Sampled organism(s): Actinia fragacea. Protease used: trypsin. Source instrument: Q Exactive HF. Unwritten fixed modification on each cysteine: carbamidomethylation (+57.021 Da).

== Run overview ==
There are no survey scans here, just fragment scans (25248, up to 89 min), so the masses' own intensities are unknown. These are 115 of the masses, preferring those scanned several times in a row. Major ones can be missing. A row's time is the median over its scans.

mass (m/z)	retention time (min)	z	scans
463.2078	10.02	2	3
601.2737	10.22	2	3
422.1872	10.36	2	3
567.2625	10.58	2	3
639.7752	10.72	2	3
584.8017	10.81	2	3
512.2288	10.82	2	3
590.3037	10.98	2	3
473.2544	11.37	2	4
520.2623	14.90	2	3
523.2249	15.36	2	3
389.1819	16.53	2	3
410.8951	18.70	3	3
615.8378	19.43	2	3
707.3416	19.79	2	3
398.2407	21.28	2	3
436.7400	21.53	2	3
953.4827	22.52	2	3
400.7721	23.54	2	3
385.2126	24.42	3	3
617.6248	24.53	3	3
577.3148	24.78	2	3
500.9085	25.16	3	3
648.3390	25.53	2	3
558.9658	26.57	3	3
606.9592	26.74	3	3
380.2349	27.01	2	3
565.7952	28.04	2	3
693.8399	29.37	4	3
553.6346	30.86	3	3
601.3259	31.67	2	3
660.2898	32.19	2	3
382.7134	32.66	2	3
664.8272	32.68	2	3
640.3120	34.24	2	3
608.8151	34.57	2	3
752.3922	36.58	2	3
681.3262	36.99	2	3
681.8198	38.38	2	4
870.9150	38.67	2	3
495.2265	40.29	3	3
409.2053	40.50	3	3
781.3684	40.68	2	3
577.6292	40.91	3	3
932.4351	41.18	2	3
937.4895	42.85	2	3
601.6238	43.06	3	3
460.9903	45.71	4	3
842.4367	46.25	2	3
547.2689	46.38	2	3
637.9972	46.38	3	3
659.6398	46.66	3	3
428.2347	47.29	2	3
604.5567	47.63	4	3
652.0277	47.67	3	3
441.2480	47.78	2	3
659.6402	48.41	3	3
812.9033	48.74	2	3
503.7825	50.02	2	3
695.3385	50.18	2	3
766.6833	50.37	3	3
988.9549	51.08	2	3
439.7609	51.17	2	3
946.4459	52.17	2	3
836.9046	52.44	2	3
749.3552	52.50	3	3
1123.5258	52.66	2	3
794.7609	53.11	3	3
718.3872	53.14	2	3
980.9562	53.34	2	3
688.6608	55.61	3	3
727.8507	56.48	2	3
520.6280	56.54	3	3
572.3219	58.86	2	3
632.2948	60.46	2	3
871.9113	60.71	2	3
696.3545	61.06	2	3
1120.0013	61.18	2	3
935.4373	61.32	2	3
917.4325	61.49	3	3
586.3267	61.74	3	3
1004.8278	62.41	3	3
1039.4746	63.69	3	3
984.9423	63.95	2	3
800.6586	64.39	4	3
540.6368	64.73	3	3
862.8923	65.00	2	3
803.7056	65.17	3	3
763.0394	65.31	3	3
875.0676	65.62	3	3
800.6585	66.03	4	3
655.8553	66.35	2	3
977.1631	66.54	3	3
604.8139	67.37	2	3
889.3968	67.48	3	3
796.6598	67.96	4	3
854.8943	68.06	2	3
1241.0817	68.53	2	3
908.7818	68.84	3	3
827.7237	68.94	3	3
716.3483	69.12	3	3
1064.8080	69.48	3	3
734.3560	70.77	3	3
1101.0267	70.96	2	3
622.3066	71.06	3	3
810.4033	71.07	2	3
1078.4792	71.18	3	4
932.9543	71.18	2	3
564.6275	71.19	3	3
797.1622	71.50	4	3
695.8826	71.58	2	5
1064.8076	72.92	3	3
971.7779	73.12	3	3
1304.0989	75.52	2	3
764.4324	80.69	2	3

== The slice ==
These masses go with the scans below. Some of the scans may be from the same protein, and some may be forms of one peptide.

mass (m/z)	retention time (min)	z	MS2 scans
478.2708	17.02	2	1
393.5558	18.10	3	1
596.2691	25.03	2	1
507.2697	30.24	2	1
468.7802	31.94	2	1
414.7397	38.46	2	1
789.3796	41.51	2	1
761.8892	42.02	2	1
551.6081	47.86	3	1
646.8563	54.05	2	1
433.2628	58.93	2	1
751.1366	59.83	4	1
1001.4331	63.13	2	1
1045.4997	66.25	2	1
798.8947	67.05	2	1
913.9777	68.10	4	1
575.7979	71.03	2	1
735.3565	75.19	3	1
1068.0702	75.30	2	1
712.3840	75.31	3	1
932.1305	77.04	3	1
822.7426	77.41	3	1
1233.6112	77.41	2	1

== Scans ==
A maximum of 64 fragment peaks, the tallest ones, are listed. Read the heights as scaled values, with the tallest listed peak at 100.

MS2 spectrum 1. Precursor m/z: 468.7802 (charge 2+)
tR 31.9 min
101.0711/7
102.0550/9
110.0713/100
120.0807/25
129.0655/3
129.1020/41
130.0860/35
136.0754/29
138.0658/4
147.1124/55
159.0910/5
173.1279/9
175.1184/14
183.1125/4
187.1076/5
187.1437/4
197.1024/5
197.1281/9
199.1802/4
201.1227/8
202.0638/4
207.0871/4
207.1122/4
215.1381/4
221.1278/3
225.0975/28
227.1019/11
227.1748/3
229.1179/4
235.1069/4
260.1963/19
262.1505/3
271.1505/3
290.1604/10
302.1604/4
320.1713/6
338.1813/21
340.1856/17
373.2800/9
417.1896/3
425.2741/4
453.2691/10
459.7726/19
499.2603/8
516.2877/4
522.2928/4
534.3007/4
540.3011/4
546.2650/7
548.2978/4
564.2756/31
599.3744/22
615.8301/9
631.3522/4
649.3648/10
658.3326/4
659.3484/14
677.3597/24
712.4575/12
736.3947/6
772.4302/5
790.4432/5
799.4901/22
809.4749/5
Sequences that fit:
* HTPLDLLK | 95%
Fragment annotation: Imm-H = 110.0713, y1-18 = 129.1020, y1-17 = 130.0860, y1 = 147.1124, int LL-28 = 199.1802, int LD-28 = 201.1227, int LL = 227.1748, int LD = 229.1179, y2 = 260.1963, y3 = 373.2800, prec-18^2+ = 459.7726, b5-18 = 546.2650, b5 = 564.2756, a6 = 649.3648, b6-18 = 659.3484, b6 = 677.3597, b7-18 = 772.4302, b7 = 790.4432, y7 = 799.4901

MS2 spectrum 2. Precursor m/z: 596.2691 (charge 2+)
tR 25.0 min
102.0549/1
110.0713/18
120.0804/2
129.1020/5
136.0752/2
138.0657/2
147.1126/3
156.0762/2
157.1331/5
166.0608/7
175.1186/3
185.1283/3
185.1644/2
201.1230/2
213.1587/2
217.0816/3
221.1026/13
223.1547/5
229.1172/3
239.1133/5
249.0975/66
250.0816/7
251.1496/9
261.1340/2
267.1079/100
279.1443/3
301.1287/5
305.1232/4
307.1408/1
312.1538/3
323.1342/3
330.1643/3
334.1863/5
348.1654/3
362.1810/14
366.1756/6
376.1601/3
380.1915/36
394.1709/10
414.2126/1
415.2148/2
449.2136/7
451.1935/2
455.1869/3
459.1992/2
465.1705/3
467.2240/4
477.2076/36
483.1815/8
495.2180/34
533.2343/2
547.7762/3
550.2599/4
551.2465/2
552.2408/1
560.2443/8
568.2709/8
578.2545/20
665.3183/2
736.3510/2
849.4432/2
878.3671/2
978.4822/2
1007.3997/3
Sequences that fit:
* ALEDAEECVR | 50%
* something unlisted | 50%
Fragment annotation: Imm-E = 102.0549, a2 = 157.1331, y1 = 175.1186, b2 = 185.1283, y9-17^2+ = 552.2408, y7 = 878.3671, y8 = 1007.3997

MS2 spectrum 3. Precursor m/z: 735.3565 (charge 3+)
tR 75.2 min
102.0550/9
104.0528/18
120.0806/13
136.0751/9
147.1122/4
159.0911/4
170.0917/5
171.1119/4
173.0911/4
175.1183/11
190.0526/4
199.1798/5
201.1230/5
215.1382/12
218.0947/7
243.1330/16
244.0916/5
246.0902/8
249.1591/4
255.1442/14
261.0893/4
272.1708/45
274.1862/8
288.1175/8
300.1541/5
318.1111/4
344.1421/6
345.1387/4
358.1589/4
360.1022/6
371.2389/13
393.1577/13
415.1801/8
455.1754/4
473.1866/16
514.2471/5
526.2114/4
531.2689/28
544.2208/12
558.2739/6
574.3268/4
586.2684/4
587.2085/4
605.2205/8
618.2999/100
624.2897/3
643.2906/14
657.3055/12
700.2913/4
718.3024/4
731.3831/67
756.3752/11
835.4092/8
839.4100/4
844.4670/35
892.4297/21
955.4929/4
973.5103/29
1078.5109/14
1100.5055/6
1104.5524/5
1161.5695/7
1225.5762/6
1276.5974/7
Sequences that fit:
* IEDDIAVTADGMELLSCVPR | 99%
Fragment annotation: Imm-E = 102.0550, Imm-M = 104.0528, int AV = 171.1119, int TA = 173.0911, y1 = 175.1183, int VT = 201.1230, a2 = 215.1382, b2 = 243.1330, int ADG = 244.0916, y2-17 = 255.1442, int ME = 261.0893, y2 = 272.1708, int TAD = 288.1175, int DIA = 300.1541, int GME = 318.1111, int DDI = 344.1421, int TADG = 345.1387, b3 = 358.1589, int EDD = 360.1022, y3 = 371.2389, int DDIA = 415.1801, b4-18 = 455.1754, b4 = 473.1866, y4-17 = 514.2471, y4 = 531.2689, a5 = 558.2739, b5 = 586.2684, y5 = 618.2999, b6 = 657.3055, y6 = 731.3831, b7 = 756.3752, b8-18 = 839.4100, y7 = 844.4670, y8-18 = 955.4929, y8 = 973.5103, b11 = 1100.5055, y9 = 1104.5524, y10 = 1161.5695, y11 = 1276.5974

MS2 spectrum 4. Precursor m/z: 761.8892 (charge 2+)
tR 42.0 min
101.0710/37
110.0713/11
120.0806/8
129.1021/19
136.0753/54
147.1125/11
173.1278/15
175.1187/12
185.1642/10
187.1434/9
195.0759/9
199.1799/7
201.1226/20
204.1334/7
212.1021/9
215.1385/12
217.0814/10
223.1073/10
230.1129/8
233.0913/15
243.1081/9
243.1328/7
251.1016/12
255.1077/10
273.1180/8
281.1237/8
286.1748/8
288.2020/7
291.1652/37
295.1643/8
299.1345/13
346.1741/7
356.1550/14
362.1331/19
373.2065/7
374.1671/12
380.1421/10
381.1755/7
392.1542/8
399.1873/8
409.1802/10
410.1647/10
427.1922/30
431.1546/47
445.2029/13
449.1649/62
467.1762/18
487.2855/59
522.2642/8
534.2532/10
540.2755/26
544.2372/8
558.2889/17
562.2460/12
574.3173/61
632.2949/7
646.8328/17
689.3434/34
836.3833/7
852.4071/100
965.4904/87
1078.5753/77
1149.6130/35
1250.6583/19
Sequences that fit:
* GSQTALIYDSPVSGK | 99%
Fragment annotation: Imm-Q = 101.0710, y1-18 = 129.1021, Imm-Y = 136.0753, y1 = 147.1125, y2 = 204.1334, int QT-18 = 212.1021, int QT = 230.1129, b3-18 = 255.1077, b3 = 273.1180, int TAL = 286.1748, y3 = 291.1652, b4-18 = 356.1550, y4-17 = 373.2065, b4 = 374.1671, int DSPV = 399.1873, b5-18 = 427.1922, b5 = 445.2029, y5 = 487.2855, b6-18 = 540.2755, b6 = 558.2889, y6 = 574.3173, y7 = 689.3434, y8 = 852.4071, y9 = 965.4904, y10 = 1078.5753, y11 = 1149.6130, y12 = 1250.6583

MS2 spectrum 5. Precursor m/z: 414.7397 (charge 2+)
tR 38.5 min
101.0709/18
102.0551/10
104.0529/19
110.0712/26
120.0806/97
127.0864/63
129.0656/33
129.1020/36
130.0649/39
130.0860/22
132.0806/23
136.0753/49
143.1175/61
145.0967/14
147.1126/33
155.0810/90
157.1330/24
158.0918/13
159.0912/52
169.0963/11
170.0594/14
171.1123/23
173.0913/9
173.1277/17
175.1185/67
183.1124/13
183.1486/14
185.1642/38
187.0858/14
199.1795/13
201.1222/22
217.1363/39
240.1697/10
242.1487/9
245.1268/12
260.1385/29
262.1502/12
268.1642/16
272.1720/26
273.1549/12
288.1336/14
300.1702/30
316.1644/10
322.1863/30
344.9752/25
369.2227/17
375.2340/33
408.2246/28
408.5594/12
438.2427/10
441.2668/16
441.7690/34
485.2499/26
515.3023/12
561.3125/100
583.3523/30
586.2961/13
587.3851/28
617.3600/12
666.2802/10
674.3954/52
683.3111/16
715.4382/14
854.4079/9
Sequences that fit:
* GPIWISR | 98%
Fragment annotation: a2 = 127.0864, b2 = 155.0810, y1-17 = 158.0918, Imm-W = 159.0912, y1 = 175.1185, a3 = 240.1697, y2-17 = 245.1268, y2 = 262.1502, b3 = 268.1642, y3 = 375.2340, y4 = 561.3125, y5 = 674.3954

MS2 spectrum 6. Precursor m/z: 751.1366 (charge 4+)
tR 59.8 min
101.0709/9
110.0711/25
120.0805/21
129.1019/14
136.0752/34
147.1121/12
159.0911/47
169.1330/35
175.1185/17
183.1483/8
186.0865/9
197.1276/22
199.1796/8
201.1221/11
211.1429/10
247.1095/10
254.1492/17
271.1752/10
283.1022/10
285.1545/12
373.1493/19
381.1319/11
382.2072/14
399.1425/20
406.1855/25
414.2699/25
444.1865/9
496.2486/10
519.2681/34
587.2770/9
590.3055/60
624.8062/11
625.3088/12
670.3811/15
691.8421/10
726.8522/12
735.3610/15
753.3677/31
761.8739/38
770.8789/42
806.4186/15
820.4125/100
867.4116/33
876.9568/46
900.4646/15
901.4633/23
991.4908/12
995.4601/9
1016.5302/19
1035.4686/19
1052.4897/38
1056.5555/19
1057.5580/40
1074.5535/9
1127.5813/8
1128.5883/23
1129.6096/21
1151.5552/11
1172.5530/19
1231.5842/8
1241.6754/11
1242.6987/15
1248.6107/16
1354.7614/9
Sequences that fit:
* CTHPPTIVEHPLSAVIPVGQDYALACR | 90%
Fragment annotation: Imm-Q = 101.0709, Imm-H = 110.0711, Imm-Y = 136.0752, int PV-28 = 169.1330, y1 = 175.1185, int PL-28 = 183.1483, int GQ = 186.0865, int PV = 197.1276, int LS = 201.1221, int PL = 211.1429, int PVG = 254.1492, int VGQ = 285.1545, b3-18 = 381.1319, int PVGQ = 382.2072, b3 = 399.1425, y3 = 406.1855, y4 = 519.2681, y5 = 590.3055, b12^2+ = 691.8421, b13^2+ = 735.3610, y6 = 753.3677, b14-18^2+ = 761.8739, b14^2+ = 770.8789, b15^2+ = 820.4125, b16^2+ = 876.9568, y9-18 = 1035.4686, b10 = 1172.5530, y11-18 = 1231.5842

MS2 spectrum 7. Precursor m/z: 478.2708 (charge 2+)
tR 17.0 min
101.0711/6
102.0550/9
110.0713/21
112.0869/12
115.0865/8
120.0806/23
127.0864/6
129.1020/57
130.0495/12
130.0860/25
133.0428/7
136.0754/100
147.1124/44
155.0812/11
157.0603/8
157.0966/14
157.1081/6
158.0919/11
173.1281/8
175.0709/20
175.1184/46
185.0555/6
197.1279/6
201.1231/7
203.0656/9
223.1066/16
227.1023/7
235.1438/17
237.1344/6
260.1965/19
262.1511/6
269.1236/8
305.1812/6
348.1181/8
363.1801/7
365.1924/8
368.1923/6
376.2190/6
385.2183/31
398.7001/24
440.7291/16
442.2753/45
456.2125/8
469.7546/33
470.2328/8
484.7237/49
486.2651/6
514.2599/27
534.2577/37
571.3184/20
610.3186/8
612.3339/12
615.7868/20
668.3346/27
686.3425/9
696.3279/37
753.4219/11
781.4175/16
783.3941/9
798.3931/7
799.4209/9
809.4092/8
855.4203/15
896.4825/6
Sequences that fit:
* RIDEPGLR | 99%
Fragment annotation: Imm-E = 102.0550, Imm-R-17 = 112.0869, y1-18 = 157.1081, y1-17 = 158.0919, y1 = 175.1184, b3-17 = 368.1923, b3 = 385.2183, y4 = 442.2753, prec-17^2+ = 469.7546, a4 = 486.2651, b4 = 514.2599, y5 = 571.3184, b6 = 668.3346, y6 = 686.3425, a7 = 753.4219, b7 = 781.4175, y7 = 799.4209

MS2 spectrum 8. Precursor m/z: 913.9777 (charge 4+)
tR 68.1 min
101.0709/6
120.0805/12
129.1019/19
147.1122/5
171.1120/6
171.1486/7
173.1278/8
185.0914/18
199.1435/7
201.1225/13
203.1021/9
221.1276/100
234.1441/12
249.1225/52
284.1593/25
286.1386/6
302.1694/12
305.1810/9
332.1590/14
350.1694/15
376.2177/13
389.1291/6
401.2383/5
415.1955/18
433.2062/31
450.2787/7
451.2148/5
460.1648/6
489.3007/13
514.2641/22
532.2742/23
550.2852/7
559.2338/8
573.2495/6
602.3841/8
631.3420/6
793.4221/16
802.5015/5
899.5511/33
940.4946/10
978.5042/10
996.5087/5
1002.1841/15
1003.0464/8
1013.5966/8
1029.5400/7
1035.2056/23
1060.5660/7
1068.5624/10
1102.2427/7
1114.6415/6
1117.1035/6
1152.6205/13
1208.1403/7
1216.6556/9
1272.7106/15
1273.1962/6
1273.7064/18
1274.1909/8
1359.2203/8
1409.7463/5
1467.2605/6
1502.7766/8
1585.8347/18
Sequences that fit:
* TFTTVVADTGDIQAIDKYKPTDGTTNPSLILAASK | 99%
Fragment annotation: Imm-Q = 101.0709, Imm-F = 120.0805, y1-18 = 129.1019, y1 = 147.1122, int VA = 171.1120, int VV-28 = 171.1486, int TV-28 = 173.1278, int PS = 185.0914, int VV = 199.1435, int TV = 201.1225, int TT = 203.1021, a2 = 221.1276, y2 = 234.1441, b2 = 249.1225, int TTV-18 = 284.1593, int VAD = 286.1386, int TTV = 302.1694, y3 = 305.1810, b3-18 = 332.1590, b3 = 350.1694, y4 = 376.2177, int DTGD = 389.1291, int TTVV = 401.2383, b4-18 = 433.2062, y9^2+ = 450.2787, b4 = 451.2148, y5 = 489.3007, b5-18 = 532.2742, b5 = 550.2852, int PTDGTT = 573.2495, y6 = 602.3841, b6-18 = 631.3420, y16^2+ = 793.4221, y8 = 802.5015, y9 = 899.5511, y28^3+ = 978.5042, y29^3+ = 1002.1841, y19^2+ = 1003.0464, y10 = 1013.5966, y30^3+ = 1035.2056, y20^2+ = 1060.5660, y11 = 1114.6415, y21^2+ = 1117.1035, y22^2+ = 1152.6205, y23-17^2+ = 1208.1403, y23^2+ = 1216.6556, y13 = 1272.7106, y24^2+ = 1273.1962, y24^2+ isotope = 1273.7064, y26^2+ = 1359.2203, y27^2+ = 1409.7463, y28^2+ = 1467.2605, y29^2+ = 1502.7766, y16 = 1585.8347

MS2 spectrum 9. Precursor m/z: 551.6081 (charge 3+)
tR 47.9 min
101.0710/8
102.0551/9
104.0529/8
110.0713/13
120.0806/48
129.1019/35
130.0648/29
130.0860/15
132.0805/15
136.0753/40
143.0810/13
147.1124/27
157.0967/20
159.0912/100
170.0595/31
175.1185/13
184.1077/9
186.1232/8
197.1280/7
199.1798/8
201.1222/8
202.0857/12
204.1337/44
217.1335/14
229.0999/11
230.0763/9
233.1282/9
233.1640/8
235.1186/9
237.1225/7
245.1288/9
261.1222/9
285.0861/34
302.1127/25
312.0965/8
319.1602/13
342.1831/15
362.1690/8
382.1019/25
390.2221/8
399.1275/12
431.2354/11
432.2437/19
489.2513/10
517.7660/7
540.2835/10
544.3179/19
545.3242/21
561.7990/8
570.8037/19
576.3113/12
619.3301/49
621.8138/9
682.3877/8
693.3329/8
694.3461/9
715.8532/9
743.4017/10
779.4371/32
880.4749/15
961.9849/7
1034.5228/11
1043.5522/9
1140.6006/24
Sequences that fit:
* WDNPPYTPHIIDGK | 99%
Fragment annotation: Imm-H = 110.0713, y1-18 = 129.1019, y1-17 = 130.0860, Imm-Y = 136.0753, y1 = 147.1124, Imm-W = 159.0912, y2-18 = 186.1232, y2 = 204.1337, int DN = 230.0763, int PY-28 = 233.1282, int PH = 235.1186, int PY = 261.1222, b2 = 302.1127, y3 = 319.1602, int PYT = 362.1690, y7^2+ = 390.2221, b3-17 = 399.1275, y4 = 432.2437, y5 = 545.3242, y10-18^2+ = 561.7990, y10^2+ = 570.8037, int PHIID = 576.3113, y11^2+ = 619.3301, y6 = 682.3877, int PPYTPH = 693.3329, y7 = 779.4371, y9 = 1043.5522, y10 = 1140.6006

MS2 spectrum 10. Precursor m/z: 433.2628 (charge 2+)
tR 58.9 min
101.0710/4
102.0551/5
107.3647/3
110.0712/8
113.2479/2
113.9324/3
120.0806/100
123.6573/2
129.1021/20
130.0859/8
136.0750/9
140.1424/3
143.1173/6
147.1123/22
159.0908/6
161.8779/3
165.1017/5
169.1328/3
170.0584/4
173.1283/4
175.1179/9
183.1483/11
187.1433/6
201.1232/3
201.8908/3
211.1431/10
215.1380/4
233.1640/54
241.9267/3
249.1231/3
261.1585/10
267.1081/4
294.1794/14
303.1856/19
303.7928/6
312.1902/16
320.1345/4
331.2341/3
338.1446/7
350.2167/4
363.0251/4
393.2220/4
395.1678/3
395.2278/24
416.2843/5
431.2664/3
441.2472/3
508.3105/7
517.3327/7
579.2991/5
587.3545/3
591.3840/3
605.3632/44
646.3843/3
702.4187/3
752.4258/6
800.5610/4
Sequences that fit:
* LFPITFK | 99%
Fragment annotation: Imm-F = 120.0806, y1-18 = 129.1021, y1-17 = 130.0859, y1 = 147.1123, int PI-28 = 183.1483, int IT-28 = 187.1433, int PI = 211.1431, int IT = 215.1380, a2 = 233.1640, int TF = 249.1231, b2 = 261.1585, y2 = 294.1794, y5^2+ = 303.1856, int PIT = 312.1902, y3 = 395.2278, y4 = 508.3105, y5-18 = 587.3545, y5 = 605.3632, y6 = 752.4258

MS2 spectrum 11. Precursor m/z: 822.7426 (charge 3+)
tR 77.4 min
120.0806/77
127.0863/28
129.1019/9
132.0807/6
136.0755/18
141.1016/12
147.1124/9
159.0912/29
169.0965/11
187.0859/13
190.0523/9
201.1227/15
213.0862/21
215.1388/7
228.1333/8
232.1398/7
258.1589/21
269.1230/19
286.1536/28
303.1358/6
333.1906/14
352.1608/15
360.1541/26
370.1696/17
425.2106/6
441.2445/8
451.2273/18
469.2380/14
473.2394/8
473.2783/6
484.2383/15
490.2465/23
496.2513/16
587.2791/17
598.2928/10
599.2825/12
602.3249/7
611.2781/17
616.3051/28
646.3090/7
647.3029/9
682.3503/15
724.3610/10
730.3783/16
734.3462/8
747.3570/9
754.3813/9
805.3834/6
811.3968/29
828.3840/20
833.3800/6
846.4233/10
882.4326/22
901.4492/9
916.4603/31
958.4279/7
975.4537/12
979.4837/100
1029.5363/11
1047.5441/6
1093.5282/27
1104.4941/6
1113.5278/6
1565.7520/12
Sequences that fit:
* VWPGNTVFPDFLNPASLDYWK | 99%
Fragment annotation: Imm-F = 120.0806, y1-18 = 129.1019, Imm-Y = 136.0755, int PA-28 = 141.1016, y1 = 147.1124, Imm-W = 159.0912, int PA = 169.0965, int TV = 201.1227, int PD = 213.0862, int LN = 228.1333, a2 = 258.1589, int PGN = 269.1230, b2 = 286.1536, y2 = 333.1906, int FPD = 360.1541, int PGNT = 370.1696, int PGNTV = 469.2380, int PDFL = 473.2394, int PASLD = 484.2383, y8^2+ = 490.2465, y3 = 496.2513, int PDFLN = 587.2791, y4 = 611.2781, int PGNTVF = 616.3051, int PASLDY = 647.3029, y5 = 724.3610, b7 = 754.3813, y6 = 811.3968, y7 = 882.4326, b8 = 901.4492, y8 = 979.4837, y9 = 1093.5282, b10 = 1113.5278, y13 = 1565.7520

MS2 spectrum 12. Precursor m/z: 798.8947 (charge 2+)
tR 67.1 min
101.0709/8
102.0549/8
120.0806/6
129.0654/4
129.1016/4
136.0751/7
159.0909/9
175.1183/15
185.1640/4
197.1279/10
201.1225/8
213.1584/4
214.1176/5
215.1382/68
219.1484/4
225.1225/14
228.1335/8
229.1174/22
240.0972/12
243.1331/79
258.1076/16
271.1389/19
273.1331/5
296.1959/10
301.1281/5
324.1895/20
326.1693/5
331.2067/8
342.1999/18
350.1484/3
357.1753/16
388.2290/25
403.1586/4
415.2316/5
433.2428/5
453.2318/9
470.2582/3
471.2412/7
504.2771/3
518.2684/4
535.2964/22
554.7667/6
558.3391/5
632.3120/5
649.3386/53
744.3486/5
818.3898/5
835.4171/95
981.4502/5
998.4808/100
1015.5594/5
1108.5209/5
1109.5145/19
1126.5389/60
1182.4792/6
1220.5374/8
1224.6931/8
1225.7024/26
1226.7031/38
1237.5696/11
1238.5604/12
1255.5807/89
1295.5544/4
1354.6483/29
Sequences that fit:
* ELVEQYWNFGGVR | 99%
Fragment annotation: Imm-Q = 101.0709, a1 = 102.0549, Imm-F = 120.0806, Imm-Y = 136.0751, Imm-W = 159.0909, y1 = 175.1183, int LV-28 = 185.1640, int VE-28 = 201.1225, int LV = 213.1584, int GGV = 214.1176, a2 = 215.1382, b2-18 = 225.1225, int VE = 229.1174, int EQ-18 = 240.0972, b2 = 243.1331, int EQ = 258.1076, int WN-28 = 273.1331, int WN = 301.1281, b3-18 = 324.1895, y3 = 331.2067, b3 = 342.1999, int YW = 350.1484, int VEQ = 357.1753, y4 = 388.2290, b4-18 = 453.2318, int LVEQ = 470.2582, b4 = 471.2412, y5-17 = 518.2684, y5 = 535.2964, y6-17 = 632.3120, y6 = 649.3386, b6-18 = 744.3486, y7-17 = 818.3898, y7 = 835.4171, y8-17 = 981.4502, y8 = 998.4808, y9-17 = 1109.5145, y9 = 1126.5389, y10-18 = 1237.5696, y10-17 = 1238.5604, y10 = 1255.5807, y11 = 1354.6483

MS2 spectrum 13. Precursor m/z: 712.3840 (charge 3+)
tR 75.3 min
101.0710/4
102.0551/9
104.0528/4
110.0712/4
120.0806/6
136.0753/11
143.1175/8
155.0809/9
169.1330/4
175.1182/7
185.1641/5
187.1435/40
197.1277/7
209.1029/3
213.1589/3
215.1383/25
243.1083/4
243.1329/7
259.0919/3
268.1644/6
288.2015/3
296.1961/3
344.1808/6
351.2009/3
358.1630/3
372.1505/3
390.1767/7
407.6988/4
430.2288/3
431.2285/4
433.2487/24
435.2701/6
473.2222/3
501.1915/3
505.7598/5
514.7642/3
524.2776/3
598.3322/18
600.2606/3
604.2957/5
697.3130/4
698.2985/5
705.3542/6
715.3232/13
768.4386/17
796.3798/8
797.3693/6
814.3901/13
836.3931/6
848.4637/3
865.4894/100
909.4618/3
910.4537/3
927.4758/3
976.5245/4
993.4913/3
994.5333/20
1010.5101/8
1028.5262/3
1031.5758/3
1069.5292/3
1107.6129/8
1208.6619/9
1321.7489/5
Sequences that fit:
* TLEENQVLTIEPGIYFIR | 99%
Fragment annotation: Imm-Q = 101.0710, Imm-E = 102.0551, Imm-F = 120.0806, Imm-Y = 136.0753, int PG = 155.0809, y1 = 175.1182, int VL-28 = 185.1641, a2 = 187.1435, b2-18 = 197.1277, int VL = 213.1589, b2 = 215.1383, int NQ = 243.1083, int LE = 243.1329, int EE = 259.0919, int PGI = 268.1644, y2 = 288.2015, b3 = 344.1808, int ENQ = 372.1505, int PGIY = 431.2285, y7^2+ = 433.2487, y3 = 435.2701, b4 = 473.2222, int EENQ = 501.1915, y4 = 598.3322, b6-18 = 697.3130, b6-17 = 698.2985, b6 = 715.3232, y6 = 768.4386, b7-18 = 796.3798, b7-17 = 797.3693, b7 = 814.3901, y7-17 = 848.4637, y7 = 865.4894, b8-18 = 909.4618, b8-17 = 910.4537, b8 = 927.4758, y8-18 = 976.5245, y8 = 994.5333, b9-18 = 1010.5101, b9 = 1028.5262, y9 = 1107.6129, y10 = 1208.6619, y11 = 1321.7489

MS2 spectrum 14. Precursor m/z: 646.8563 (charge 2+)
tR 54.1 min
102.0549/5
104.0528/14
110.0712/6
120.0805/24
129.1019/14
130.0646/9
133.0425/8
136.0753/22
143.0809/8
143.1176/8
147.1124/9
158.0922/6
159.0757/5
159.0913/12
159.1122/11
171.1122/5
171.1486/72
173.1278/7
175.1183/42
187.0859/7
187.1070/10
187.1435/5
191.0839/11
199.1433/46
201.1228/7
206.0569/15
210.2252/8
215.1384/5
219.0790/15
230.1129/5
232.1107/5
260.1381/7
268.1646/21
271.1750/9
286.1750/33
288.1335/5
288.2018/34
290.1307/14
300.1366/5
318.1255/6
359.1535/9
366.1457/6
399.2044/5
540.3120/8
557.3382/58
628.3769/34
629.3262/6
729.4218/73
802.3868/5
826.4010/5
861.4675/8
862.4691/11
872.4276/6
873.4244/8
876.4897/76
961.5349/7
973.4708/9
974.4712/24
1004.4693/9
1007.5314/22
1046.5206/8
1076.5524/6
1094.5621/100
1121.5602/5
Sequences that fit:
* VVSMFTAPTAIR | 99%
Fragment annotation: Imm-M = 104.0528, Imm-F = 120.0805, y1-17 = 158.0922, int VS-28 = 159.1122, a2 = 171.1486, y1 = 175.1183, int VS = 187.1070, int SM-28 = 191.0839, b2 = 199.1433, int SM = 219.0790, b3-18 = 268.1646, y2-17 = 271.1750, b3 = 286.1750, y2 = 288.2018, int SMF = 366.1457, b4-18 = 399.2044, y5-17 = 540.3120, y5 = 557.3382, y6 = 628.3769, y7 = 729.4218, y8 = 876.4897, y9 = 1007.5314, y10-18 = 1076.5524, y10 = 1094.5621

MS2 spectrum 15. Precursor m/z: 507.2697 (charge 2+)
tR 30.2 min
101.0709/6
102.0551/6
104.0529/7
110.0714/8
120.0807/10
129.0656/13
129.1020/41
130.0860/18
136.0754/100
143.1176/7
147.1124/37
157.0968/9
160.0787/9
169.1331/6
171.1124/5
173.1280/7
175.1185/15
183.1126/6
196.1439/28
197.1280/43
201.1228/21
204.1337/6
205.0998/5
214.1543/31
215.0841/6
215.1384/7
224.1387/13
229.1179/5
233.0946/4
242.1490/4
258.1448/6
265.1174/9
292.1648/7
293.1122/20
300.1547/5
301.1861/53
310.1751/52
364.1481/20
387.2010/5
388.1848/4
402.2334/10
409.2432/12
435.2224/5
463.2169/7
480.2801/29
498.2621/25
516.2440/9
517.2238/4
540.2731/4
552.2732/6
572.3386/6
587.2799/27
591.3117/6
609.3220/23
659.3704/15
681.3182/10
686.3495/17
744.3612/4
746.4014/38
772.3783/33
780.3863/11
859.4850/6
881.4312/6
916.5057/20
Sequences that fit:
* QIYEAVYK | 99%
Fragment annotation: a1 = 101.0709, Imm-E = 102.0551, y1-18 = 129.1020, y1-17 = 130.0860, Imm-Y = 136.0754, int AV-28 = 143.1176, y1 = 147.1124, int AV = 171.1124, a2 = 214.1543, b2-18 = 224.1387, b2 = 242.1490, int YE-28 = 265.1174, y2-18 = 292.1648, int YE = 293.1122, int EAV = 300.1547, y2 = 310.1751, int YEA = 364.1481, b3-18 = 387.2010, b3-17 = 388.1848, y3 = 409.2432, int YEAV = 463.2169, y4 = 480.2801, prec-18^2+ = 498.2621, b4-18 = 516.2440, b4-17 = 517.2238, b5-18 = 587.2799, y5-18 = 591.3117, y5 = 609.3220, b6-18 = 686.3495, y6 = 772.3783

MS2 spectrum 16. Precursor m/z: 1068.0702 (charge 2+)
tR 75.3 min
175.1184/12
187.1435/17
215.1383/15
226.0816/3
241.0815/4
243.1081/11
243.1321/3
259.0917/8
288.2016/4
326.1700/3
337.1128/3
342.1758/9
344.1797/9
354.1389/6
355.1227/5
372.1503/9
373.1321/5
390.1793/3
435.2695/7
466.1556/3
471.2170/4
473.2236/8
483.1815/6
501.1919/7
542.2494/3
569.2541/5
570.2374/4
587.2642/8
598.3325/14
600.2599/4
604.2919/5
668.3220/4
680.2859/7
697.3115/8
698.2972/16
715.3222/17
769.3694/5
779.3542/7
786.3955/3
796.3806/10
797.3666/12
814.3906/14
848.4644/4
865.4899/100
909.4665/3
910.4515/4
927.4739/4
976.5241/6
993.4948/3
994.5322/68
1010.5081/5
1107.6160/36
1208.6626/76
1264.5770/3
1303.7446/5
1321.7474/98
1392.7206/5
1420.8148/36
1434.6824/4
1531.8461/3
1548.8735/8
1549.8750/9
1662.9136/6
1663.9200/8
The same neutral mass as scan 13, at another charge and at about the same time. Shared peaks include that scan's y2, y3, y4, y7, y8, y9, y10 and y11.
Sequences that fit:
* TLEENQVLTIEPGIYFIR | 99%
Fragment annotation: y1 = 175.1184, a2 = 187.1435, b2 = 215.1383, int EE-18 = 241.0815, int NQ = 243.1081, int LE = 243.1321, int EE = 259.0917, y2 = 288.2016, b3-18 = 326.1700, int NQV = 342.1758, b3 = 344.1797, int ENQ-18 = 354.1389, int EEN-18 = 355.1227, int ENQ = 372.1503, int EEN = 373.1321, y3 = 435.2695, int ENQV = 471.2170, b4 = 473.2236, int EENQ = 501.1919, b5-18 = 569.2541, b5-17 = 570.2374, b5 = 587.2642, y4 = 598.3325, b6-18 = 697.3115, b6-17 = 698.2972, b6 = 715.3222, a7 = 786.3955, b7-18 = 796.3806, b7-17 = 797.3666, b7 = 814.3906, y7-17 = 848.4644, y7 = 865.4899, b8-18 = 909.4665, b8-17 = 910.4515, b8 = 927.4739, y8-18 = 976.5241, y8 = 994.5322, b9-18 = 1010.5081, y9 = 1107.6160, y10 = 1208.6626, y11-18 = 1303.7446, y11 = 1321.7474, y12 = 1420.8148, y13-17 = 1531.8461, y13 = 1548.8735, y13 isotope = 1549.8750, y14 = 1662.9136, y14 isotope = 1663.9200

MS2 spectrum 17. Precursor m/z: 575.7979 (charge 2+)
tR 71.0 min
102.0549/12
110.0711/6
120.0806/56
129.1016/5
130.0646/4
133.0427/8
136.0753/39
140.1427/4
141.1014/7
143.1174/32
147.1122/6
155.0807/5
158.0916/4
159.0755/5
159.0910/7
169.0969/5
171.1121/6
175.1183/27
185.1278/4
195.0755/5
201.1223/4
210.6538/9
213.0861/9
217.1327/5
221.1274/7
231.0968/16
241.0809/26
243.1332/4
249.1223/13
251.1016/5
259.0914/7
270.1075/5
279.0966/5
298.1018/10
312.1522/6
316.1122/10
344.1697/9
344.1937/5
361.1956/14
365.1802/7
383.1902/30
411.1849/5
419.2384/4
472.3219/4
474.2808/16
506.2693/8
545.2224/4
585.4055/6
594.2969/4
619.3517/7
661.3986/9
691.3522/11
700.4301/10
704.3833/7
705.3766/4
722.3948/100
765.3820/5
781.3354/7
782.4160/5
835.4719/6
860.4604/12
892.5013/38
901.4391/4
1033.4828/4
Sequences that fit:
* EEGLNAFRSK | 70%
* something unlisted | 30%
Fragment annotation: a1 = 102.0549, Imm-F = 120.0806, y1-18 = 129.1016, int GL-28 = 143.1174, y1 = 147.1122, int GL = 171.1121, a2 = 231.0968, b2-18 = 241.0809, b2 = 259.0914, b3-18 = 298.1018, b3 = 316.1122, b4-18 = 411.1849, y6-18 = 704.3833, y6-17 = 705.3766, y6 = 722.3948, y7 = 835.4719, y8 = 892.5013

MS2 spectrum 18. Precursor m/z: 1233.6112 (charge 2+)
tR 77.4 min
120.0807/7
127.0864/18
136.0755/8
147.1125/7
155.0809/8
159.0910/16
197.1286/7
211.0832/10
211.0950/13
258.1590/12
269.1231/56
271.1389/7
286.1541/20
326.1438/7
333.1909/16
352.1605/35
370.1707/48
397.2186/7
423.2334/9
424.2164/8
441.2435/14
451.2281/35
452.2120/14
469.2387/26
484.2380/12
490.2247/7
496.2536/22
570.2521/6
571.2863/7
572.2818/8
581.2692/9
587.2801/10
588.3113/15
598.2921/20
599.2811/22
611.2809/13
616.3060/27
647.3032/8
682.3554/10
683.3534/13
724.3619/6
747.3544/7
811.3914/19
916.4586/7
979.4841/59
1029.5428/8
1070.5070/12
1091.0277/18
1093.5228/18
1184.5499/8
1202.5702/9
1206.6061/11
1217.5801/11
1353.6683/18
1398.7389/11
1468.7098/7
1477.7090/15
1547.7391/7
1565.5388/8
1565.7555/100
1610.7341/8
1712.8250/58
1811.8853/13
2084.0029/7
Same neutral mass as scan 11, at another charge and at about the same time. Recurring here: that scan's y2, y3, y4, y5, y6, y8, y9 and y13.
Sequences that fit:
* VWPGNTVFPDFLNPASLDYWK | 99%
Fragment annotation: Imm-F = 120.0807, int PG-28 = 127.0864, Imm-Y = 136.0755, y1 = 147.1125, int PG = 155.0809, Imm-W = 159.0910, a2 = 258.1590, int PGN = 269.1231, b2 = 286.1541, y2 = 333.1909, int PGNT = 370.1707, int PGNTV = 469.2387, int PASLD = 484.2380, int DFLN = 490.2247, y3 = 496.2536, int PDFLN = 587.2801, y4 = 611.2809, int PGNTVF = 616.3060, int PASLDY = 647.3032, y5 = 724.3619, y6 = 811.3914, y8 = 979.4841, y19^2+ = 1091.0277, y9 = 1093.5228, y10 = 1206.6061, y11 = 1353.6683, y12 = 1468.7098, y13-18 = 1547.7391, y13 = 1565.7555, y14 = 1712.8250, y15 = 1811.8853, y18 = 2084.0029

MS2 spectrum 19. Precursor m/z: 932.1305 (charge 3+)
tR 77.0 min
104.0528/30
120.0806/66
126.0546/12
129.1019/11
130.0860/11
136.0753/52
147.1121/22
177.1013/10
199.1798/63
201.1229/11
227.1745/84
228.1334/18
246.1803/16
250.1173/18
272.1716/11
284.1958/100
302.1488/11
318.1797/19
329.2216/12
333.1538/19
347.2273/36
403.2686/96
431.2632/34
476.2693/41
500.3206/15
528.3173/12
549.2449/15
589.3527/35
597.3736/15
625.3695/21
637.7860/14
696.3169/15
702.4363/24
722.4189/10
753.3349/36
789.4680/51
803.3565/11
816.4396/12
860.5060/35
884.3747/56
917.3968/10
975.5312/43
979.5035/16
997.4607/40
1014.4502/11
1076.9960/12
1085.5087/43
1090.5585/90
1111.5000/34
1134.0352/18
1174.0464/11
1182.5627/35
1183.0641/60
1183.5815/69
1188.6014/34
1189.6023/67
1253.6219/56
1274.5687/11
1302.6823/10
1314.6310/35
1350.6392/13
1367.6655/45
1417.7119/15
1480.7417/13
Sequences that fit:
* LLGFPPPPCFGMLNYDDASLLETVK | 99%
Fragment annotation: Imm-M = 104.0528, Imm-F = 120.0806, y1-18 = 129.1019, y1-17 = 130.0860, Imm-Y = 136.0753, y1 = 147.1121, a2 = 199.1798, int SL = 201.1229, b2 = 227.1745, int LN = 228.1334, y2 = 246.1803, b3 = 284.1958, int GFP = 302.1488, int LGF = 318.1797, y3 = 347.2273, a4 = 403.2686, b4 = 431.2632, y4 = 476.2693, a5 = 500.3206, b5 = 528.3173, int PPPPC = 549.2449, y5 = 589.3527, a6 = 597.3736, b6 = 625.3695, int PPPPCF = 696.3169, y6 = 702.4363, b7 = 722.4189, y7 = 789.4680, y8 = 860.5060, y9 = 975.5312, b9 = 979.5035, y19-17^2+ = 1076.9960, y19^2+ = 1085.5087, y10 = 1090.5585, y20^2+ = 1134.0352, y21-17^2+ = 1174.0464, y21^2+ = 1182.5627, y21^2+ isotope = 1183.0641, b11 = 1183.5815, y11 = 1253.6219, b12 = 1314.6310, y12-17 = 1350.6392, y12 = 1367.6655, y13 = 1480.7417

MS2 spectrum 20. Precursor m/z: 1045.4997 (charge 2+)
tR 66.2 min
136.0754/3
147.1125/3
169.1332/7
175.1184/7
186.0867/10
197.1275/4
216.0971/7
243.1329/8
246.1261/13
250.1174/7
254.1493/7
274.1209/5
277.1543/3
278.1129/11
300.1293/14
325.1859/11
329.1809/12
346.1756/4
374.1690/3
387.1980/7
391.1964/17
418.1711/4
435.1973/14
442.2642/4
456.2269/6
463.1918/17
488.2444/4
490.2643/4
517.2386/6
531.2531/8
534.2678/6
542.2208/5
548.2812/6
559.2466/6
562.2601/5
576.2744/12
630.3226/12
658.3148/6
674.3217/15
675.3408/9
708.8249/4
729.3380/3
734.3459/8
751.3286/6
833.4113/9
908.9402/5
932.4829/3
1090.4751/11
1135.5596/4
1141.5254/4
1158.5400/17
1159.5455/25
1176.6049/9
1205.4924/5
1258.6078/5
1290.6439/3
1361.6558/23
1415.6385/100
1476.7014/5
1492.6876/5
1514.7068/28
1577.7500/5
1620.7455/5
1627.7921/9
Sequences that fit:
* GQNYIVPIDAETDWTPDR | 99%
Fragment annotation: Imm-Y = 136.0754, int VP-28 = 169.1332, y1 = 175.1184, b2 = 186.0867, int VP = 197.1275, int NY-28 = 250.1174, int YI = 277.1543, int NY = 278.1129, b3 = 300.1293, y3 = 387.1980, int NYI = 391.1964, a4 = 435.1973, b4 = 463.1918, y4 = 488.2444, int NYIV = 490.2643, a5 = 548.2812, b5-17 = 559.2466, b5 = 576.2744, b6-17 = 658.3148, y5 = 674.3217, b6 = 675.3408, y9 = 1090.4751, y10 = 1205.4924, y12 = 1415.6385, y13 = 1514.7068, y14 = 1627.7921

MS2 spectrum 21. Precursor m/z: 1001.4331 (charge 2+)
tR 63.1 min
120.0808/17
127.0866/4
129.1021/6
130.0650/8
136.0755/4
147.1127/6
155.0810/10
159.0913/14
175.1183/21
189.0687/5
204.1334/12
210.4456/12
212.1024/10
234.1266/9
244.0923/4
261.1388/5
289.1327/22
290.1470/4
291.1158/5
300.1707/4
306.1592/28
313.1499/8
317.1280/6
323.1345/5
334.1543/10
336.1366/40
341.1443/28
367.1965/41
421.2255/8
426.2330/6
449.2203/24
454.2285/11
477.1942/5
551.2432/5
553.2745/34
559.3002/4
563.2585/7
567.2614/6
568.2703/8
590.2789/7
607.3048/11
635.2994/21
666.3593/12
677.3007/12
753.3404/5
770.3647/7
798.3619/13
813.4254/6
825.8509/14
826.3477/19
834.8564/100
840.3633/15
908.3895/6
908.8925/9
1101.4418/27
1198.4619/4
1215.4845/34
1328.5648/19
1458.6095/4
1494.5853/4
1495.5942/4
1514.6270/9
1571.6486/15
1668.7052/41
Sequences that fit:
* WFPGGELNTCYNCLDR | 99%
Fragment annotation: Imm-F = 120.0808, int PG-28 = 127.0866, Imm-Y = 136.0755, int PG = 155.0810, Imm-W = 159.0913, y1 = 175.1183, int PGG = 212.1024, int GGE = 244.0923, y2 = 290.1470, a2 = 306.1592, b2 = 334.1543, int PGGE = 341.1443, int PGGEL = 454.2285, y4 = 563.2585, int PGGELN = 568.2703, y5 = 677.3007, y14-18^2+ = 825.8509, y14-17^2+ = 826.3477, y14^2+ = 834.8564, y6 = 840.3633, y15^2+ = 908.3895, y15^2+ isotope = 908.8925, y8 = 1101.4418, y9-17 = 1198.4619, y9 = 1215.4845, y10 = 1328.5648, y12 = 1514.6270, y13 = 1571.6486, y14 = 1668.7052

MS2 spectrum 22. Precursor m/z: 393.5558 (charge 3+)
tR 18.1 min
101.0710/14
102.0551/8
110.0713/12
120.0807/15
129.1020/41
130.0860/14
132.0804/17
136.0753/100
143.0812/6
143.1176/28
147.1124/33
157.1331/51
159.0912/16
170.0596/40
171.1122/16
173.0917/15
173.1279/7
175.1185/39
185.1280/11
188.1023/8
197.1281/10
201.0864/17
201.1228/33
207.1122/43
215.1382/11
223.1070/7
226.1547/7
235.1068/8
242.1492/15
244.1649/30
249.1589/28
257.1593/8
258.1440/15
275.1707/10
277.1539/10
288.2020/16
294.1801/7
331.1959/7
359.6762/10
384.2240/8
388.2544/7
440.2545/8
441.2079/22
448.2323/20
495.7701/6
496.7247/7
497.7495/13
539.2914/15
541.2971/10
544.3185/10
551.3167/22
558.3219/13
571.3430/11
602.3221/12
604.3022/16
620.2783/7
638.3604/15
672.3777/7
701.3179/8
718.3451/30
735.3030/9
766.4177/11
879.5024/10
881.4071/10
Sequences that fit:
* VAELQVHGTPK | 99%
Fragment annotation: Imm-Q = 101.0710, Imm-E = 102.0551, Imm-H = 110.0713, y1-18 = 129.1020, y1-17 = 130.0860, a2 = 143.1176, y1 = 147.1124, b2 = 171.1122, y2-18 = 226.1547, y2 = 244.1649, y4-18 = 384.2240, y8^2+ = 440.2545, y9-18^2+ = 495.7701, y5 = 539.2914, b5 = 541.2971, y6 = 638.3604, y7 = 766.4177, y8 = 879.5024

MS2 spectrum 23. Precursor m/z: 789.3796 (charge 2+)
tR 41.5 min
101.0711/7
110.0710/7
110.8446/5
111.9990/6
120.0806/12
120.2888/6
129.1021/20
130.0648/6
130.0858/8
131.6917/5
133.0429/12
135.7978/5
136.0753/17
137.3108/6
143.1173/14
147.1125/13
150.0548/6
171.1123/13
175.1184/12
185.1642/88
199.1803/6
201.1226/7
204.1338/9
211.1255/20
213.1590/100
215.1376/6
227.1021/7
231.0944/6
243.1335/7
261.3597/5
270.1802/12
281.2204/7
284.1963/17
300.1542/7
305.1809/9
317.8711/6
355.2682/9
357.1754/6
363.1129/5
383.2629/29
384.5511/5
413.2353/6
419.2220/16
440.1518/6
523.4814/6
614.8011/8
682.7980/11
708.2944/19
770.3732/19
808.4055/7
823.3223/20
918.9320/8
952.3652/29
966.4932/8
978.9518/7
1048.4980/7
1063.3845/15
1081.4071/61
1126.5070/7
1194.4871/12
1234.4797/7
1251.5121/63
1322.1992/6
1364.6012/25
Sequences that fit:
* IVIGIEEDCENTGK with an M+1 precursor | 99%
Fragment annotation: y1-18 = 129.1021, y1-17 = 130.0858, Imm-C(cam) = 133.0429, int IG-28 = 143.1173, y1 = 147.1125, int IG = 171.1123, a2 = 185.1642, y2 = 204.1338, b2 = 213.1590, int IE-28 = 215.1376, int IE = 243.1335, int VIG = 270.1802, int IGI = 284.1963, int GIE = 300.1542, y3 = 305.1809, a4 = 355.2682, b4 = 383.2629, int IGIE = 413.2353, y4 = 419.2220, y12^2+ = 682.7980, y6 = 708.2944, y7 = 823.3223, y8 = 952.3652, y9 = 1081.4071, y10 = 1194.4871, y11-17 = 1234.4797, y11 = 1251.5121, y12 = 1364.6012

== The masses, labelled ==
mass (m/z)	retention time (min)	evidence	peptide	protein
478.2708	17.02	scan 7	RIDEPGLR	Xaa-Pro dipeptidase (A0A6P8HKP6)
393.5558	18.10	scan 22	VAELQVHGTPK	Mucosa-associated lymphoid tissue lymphoma translocation protein 1-like (A0A6P8J724)
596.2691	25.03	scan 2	ALEDAEECVR (uncertain)	Uncharacterized protein LOC116299885 isoform X1 (A0A6P8IEN4), if the peptide is right
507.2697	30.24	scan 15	QIYEAVYK	Xaa-Pro dipeptidase (A0A6P8HKP6)
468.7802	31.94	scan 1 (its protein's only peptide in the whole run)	HTPLDLLK	Organic cation transporter protein-like (A0A6P8H5N6) (rests on one peptide)
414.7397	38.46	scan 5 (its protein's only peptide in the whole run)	GPIWISR	Scavenger receptor cysteine-rich domain superfamily protein-like (A0A6P8HHP3) (rests on one peptide)
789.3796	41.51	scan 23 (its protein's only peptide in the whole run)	IVIGIEEDCENTGK with an M+1 precursor	E3 ubiquitin-protein ligase UBR4-like isoform X1 (A0A6P8IBW8) (rests on one peptide)
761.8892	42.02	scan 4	GSQTALIYDSPVSGK	Acyl-CoA synthetase short-chain family member 3, mitochondrial (A0A6P8H0F5)
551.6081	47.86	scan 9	WDNPPYTPHIIDGK	Lysosomal alpha-glucosidase-like (A0A6P8J4W8)
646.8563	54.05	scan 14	VVSMFTAPTAIR	Acyl-CoA synthetase short-chain family member 3, mitochondrial (A0A6P8H0F5)
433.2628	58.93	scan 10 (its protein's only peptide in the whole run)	LFPITFK	E3 ubiquitin-protein ligase UBR4-like isoform X1 (A0A6P8IBW8) (rests on one peptide)
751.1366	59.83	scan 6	CTHPPTIVEHPLSAVIPVGQDYALACR	Mucosa-associated lymphoid tissue lymphoma translocation protein 1-like (A0A6P8J724)
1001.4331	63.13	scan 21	WFPGGELNTCYNCLDR	Acyl-CoA synthetase short-chain family member 3, mitochondrial (A0A6P8H0F5)
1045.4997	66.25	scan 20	GQNYIVPIDAETDWTPDR	Mucosa-associated lymphoid tissue lymphoma translocation protein 1-like (A0A6P8J724)
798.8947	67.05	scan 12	ELVEQYWNFGGVR	Xaa-Pro dipeptidase (A0A6P8HKP6)
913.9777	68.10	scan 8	TFTTVVADTGDIQAIDKYKPTDGTTNPSLILAASK	Transaldolase (A0A6P8IA19)
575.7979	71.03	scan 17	EEGLNAFRSK (uncertain)	Uncharacterized protein LOC116299885 isoform X1 (A0A6P8IEN4), if the peptide is right
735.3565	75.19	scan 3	IEDDIAVTADGMELLSCVPR	Xaa-Pro dipeptidase (A0A6P8HKP6)
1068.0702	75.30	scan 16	TLEENQVLTIEPGIYFIR	Xaa-Pro dipeptidase (A0A6P8HKP6)
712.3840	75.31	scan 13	TLEENQVLTIEPGIYFIR	Xaa-Pro dipeptidase (A0A6P8HKP6)
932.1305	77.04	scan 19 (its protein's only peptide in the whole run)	LLGFPPPPCFGMLNYDDASLLETVK	Protein LONG AFTER FAR-RED 3-like (A0A6P8I2F3) (rests on one peptide)
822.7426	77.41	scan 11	VWPGNTVFPDFLNPASLDYWK	Lysosomal alpha-glucosidase-like (A0A6P8J4W8)
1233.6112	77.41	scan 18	VWPGNTVFPDFLNPASLDYWK	Lysosomal alpha-glucosidase-like (A0A6P8J4W8)

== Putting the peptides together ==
- Scans 3, 7, 12, 13, 15 and 16: 5 peptides of Xaa-Pro dipeptidase (LOC116293104, A0A6P8HKP6, Actinia tenebrosa). These scans cover residues 303-310, 387-394, 401-418 and 437-469 of its 495 residues.
- Scans 4, 14 and 21: 3 peptides of Acyl-CoA synthetase short-chain family member 3, mitochondrial (LOC116286480, A0A6P8H0F5, Actinia tenebrosa). These scans cover residues 104-119, 126-140 and 386-397 of its 691 residues.
- Scans 6, 20 and 22: 3 peptides of Mucosa-associated lymphoid tissue lymphoma translocation protein 1-like (LOC116307519, A0A6P8J724, Actinia tenebrosa). These scans cover residues 186-223 and 391-408 of its 702 residues.
- Scans 9, 11 and 18: 2 peptides of Lysosomal alpha-glucosidase-like (LOC116308764, A0A6P8J4W8, Actinia tenebrosa). These scans cover residues 441-461 and 499-512 of its 905 residues.
- Scans 10 and 23: 2 peptides of E3 ubiquitin-protein ligase UBR4-like isoform X1 (LOC116298689, A0A6P8IBW8, Actinia tenebrosa). These scans cover residues 1460-1473 and 2165-2171 of its 2693 residues.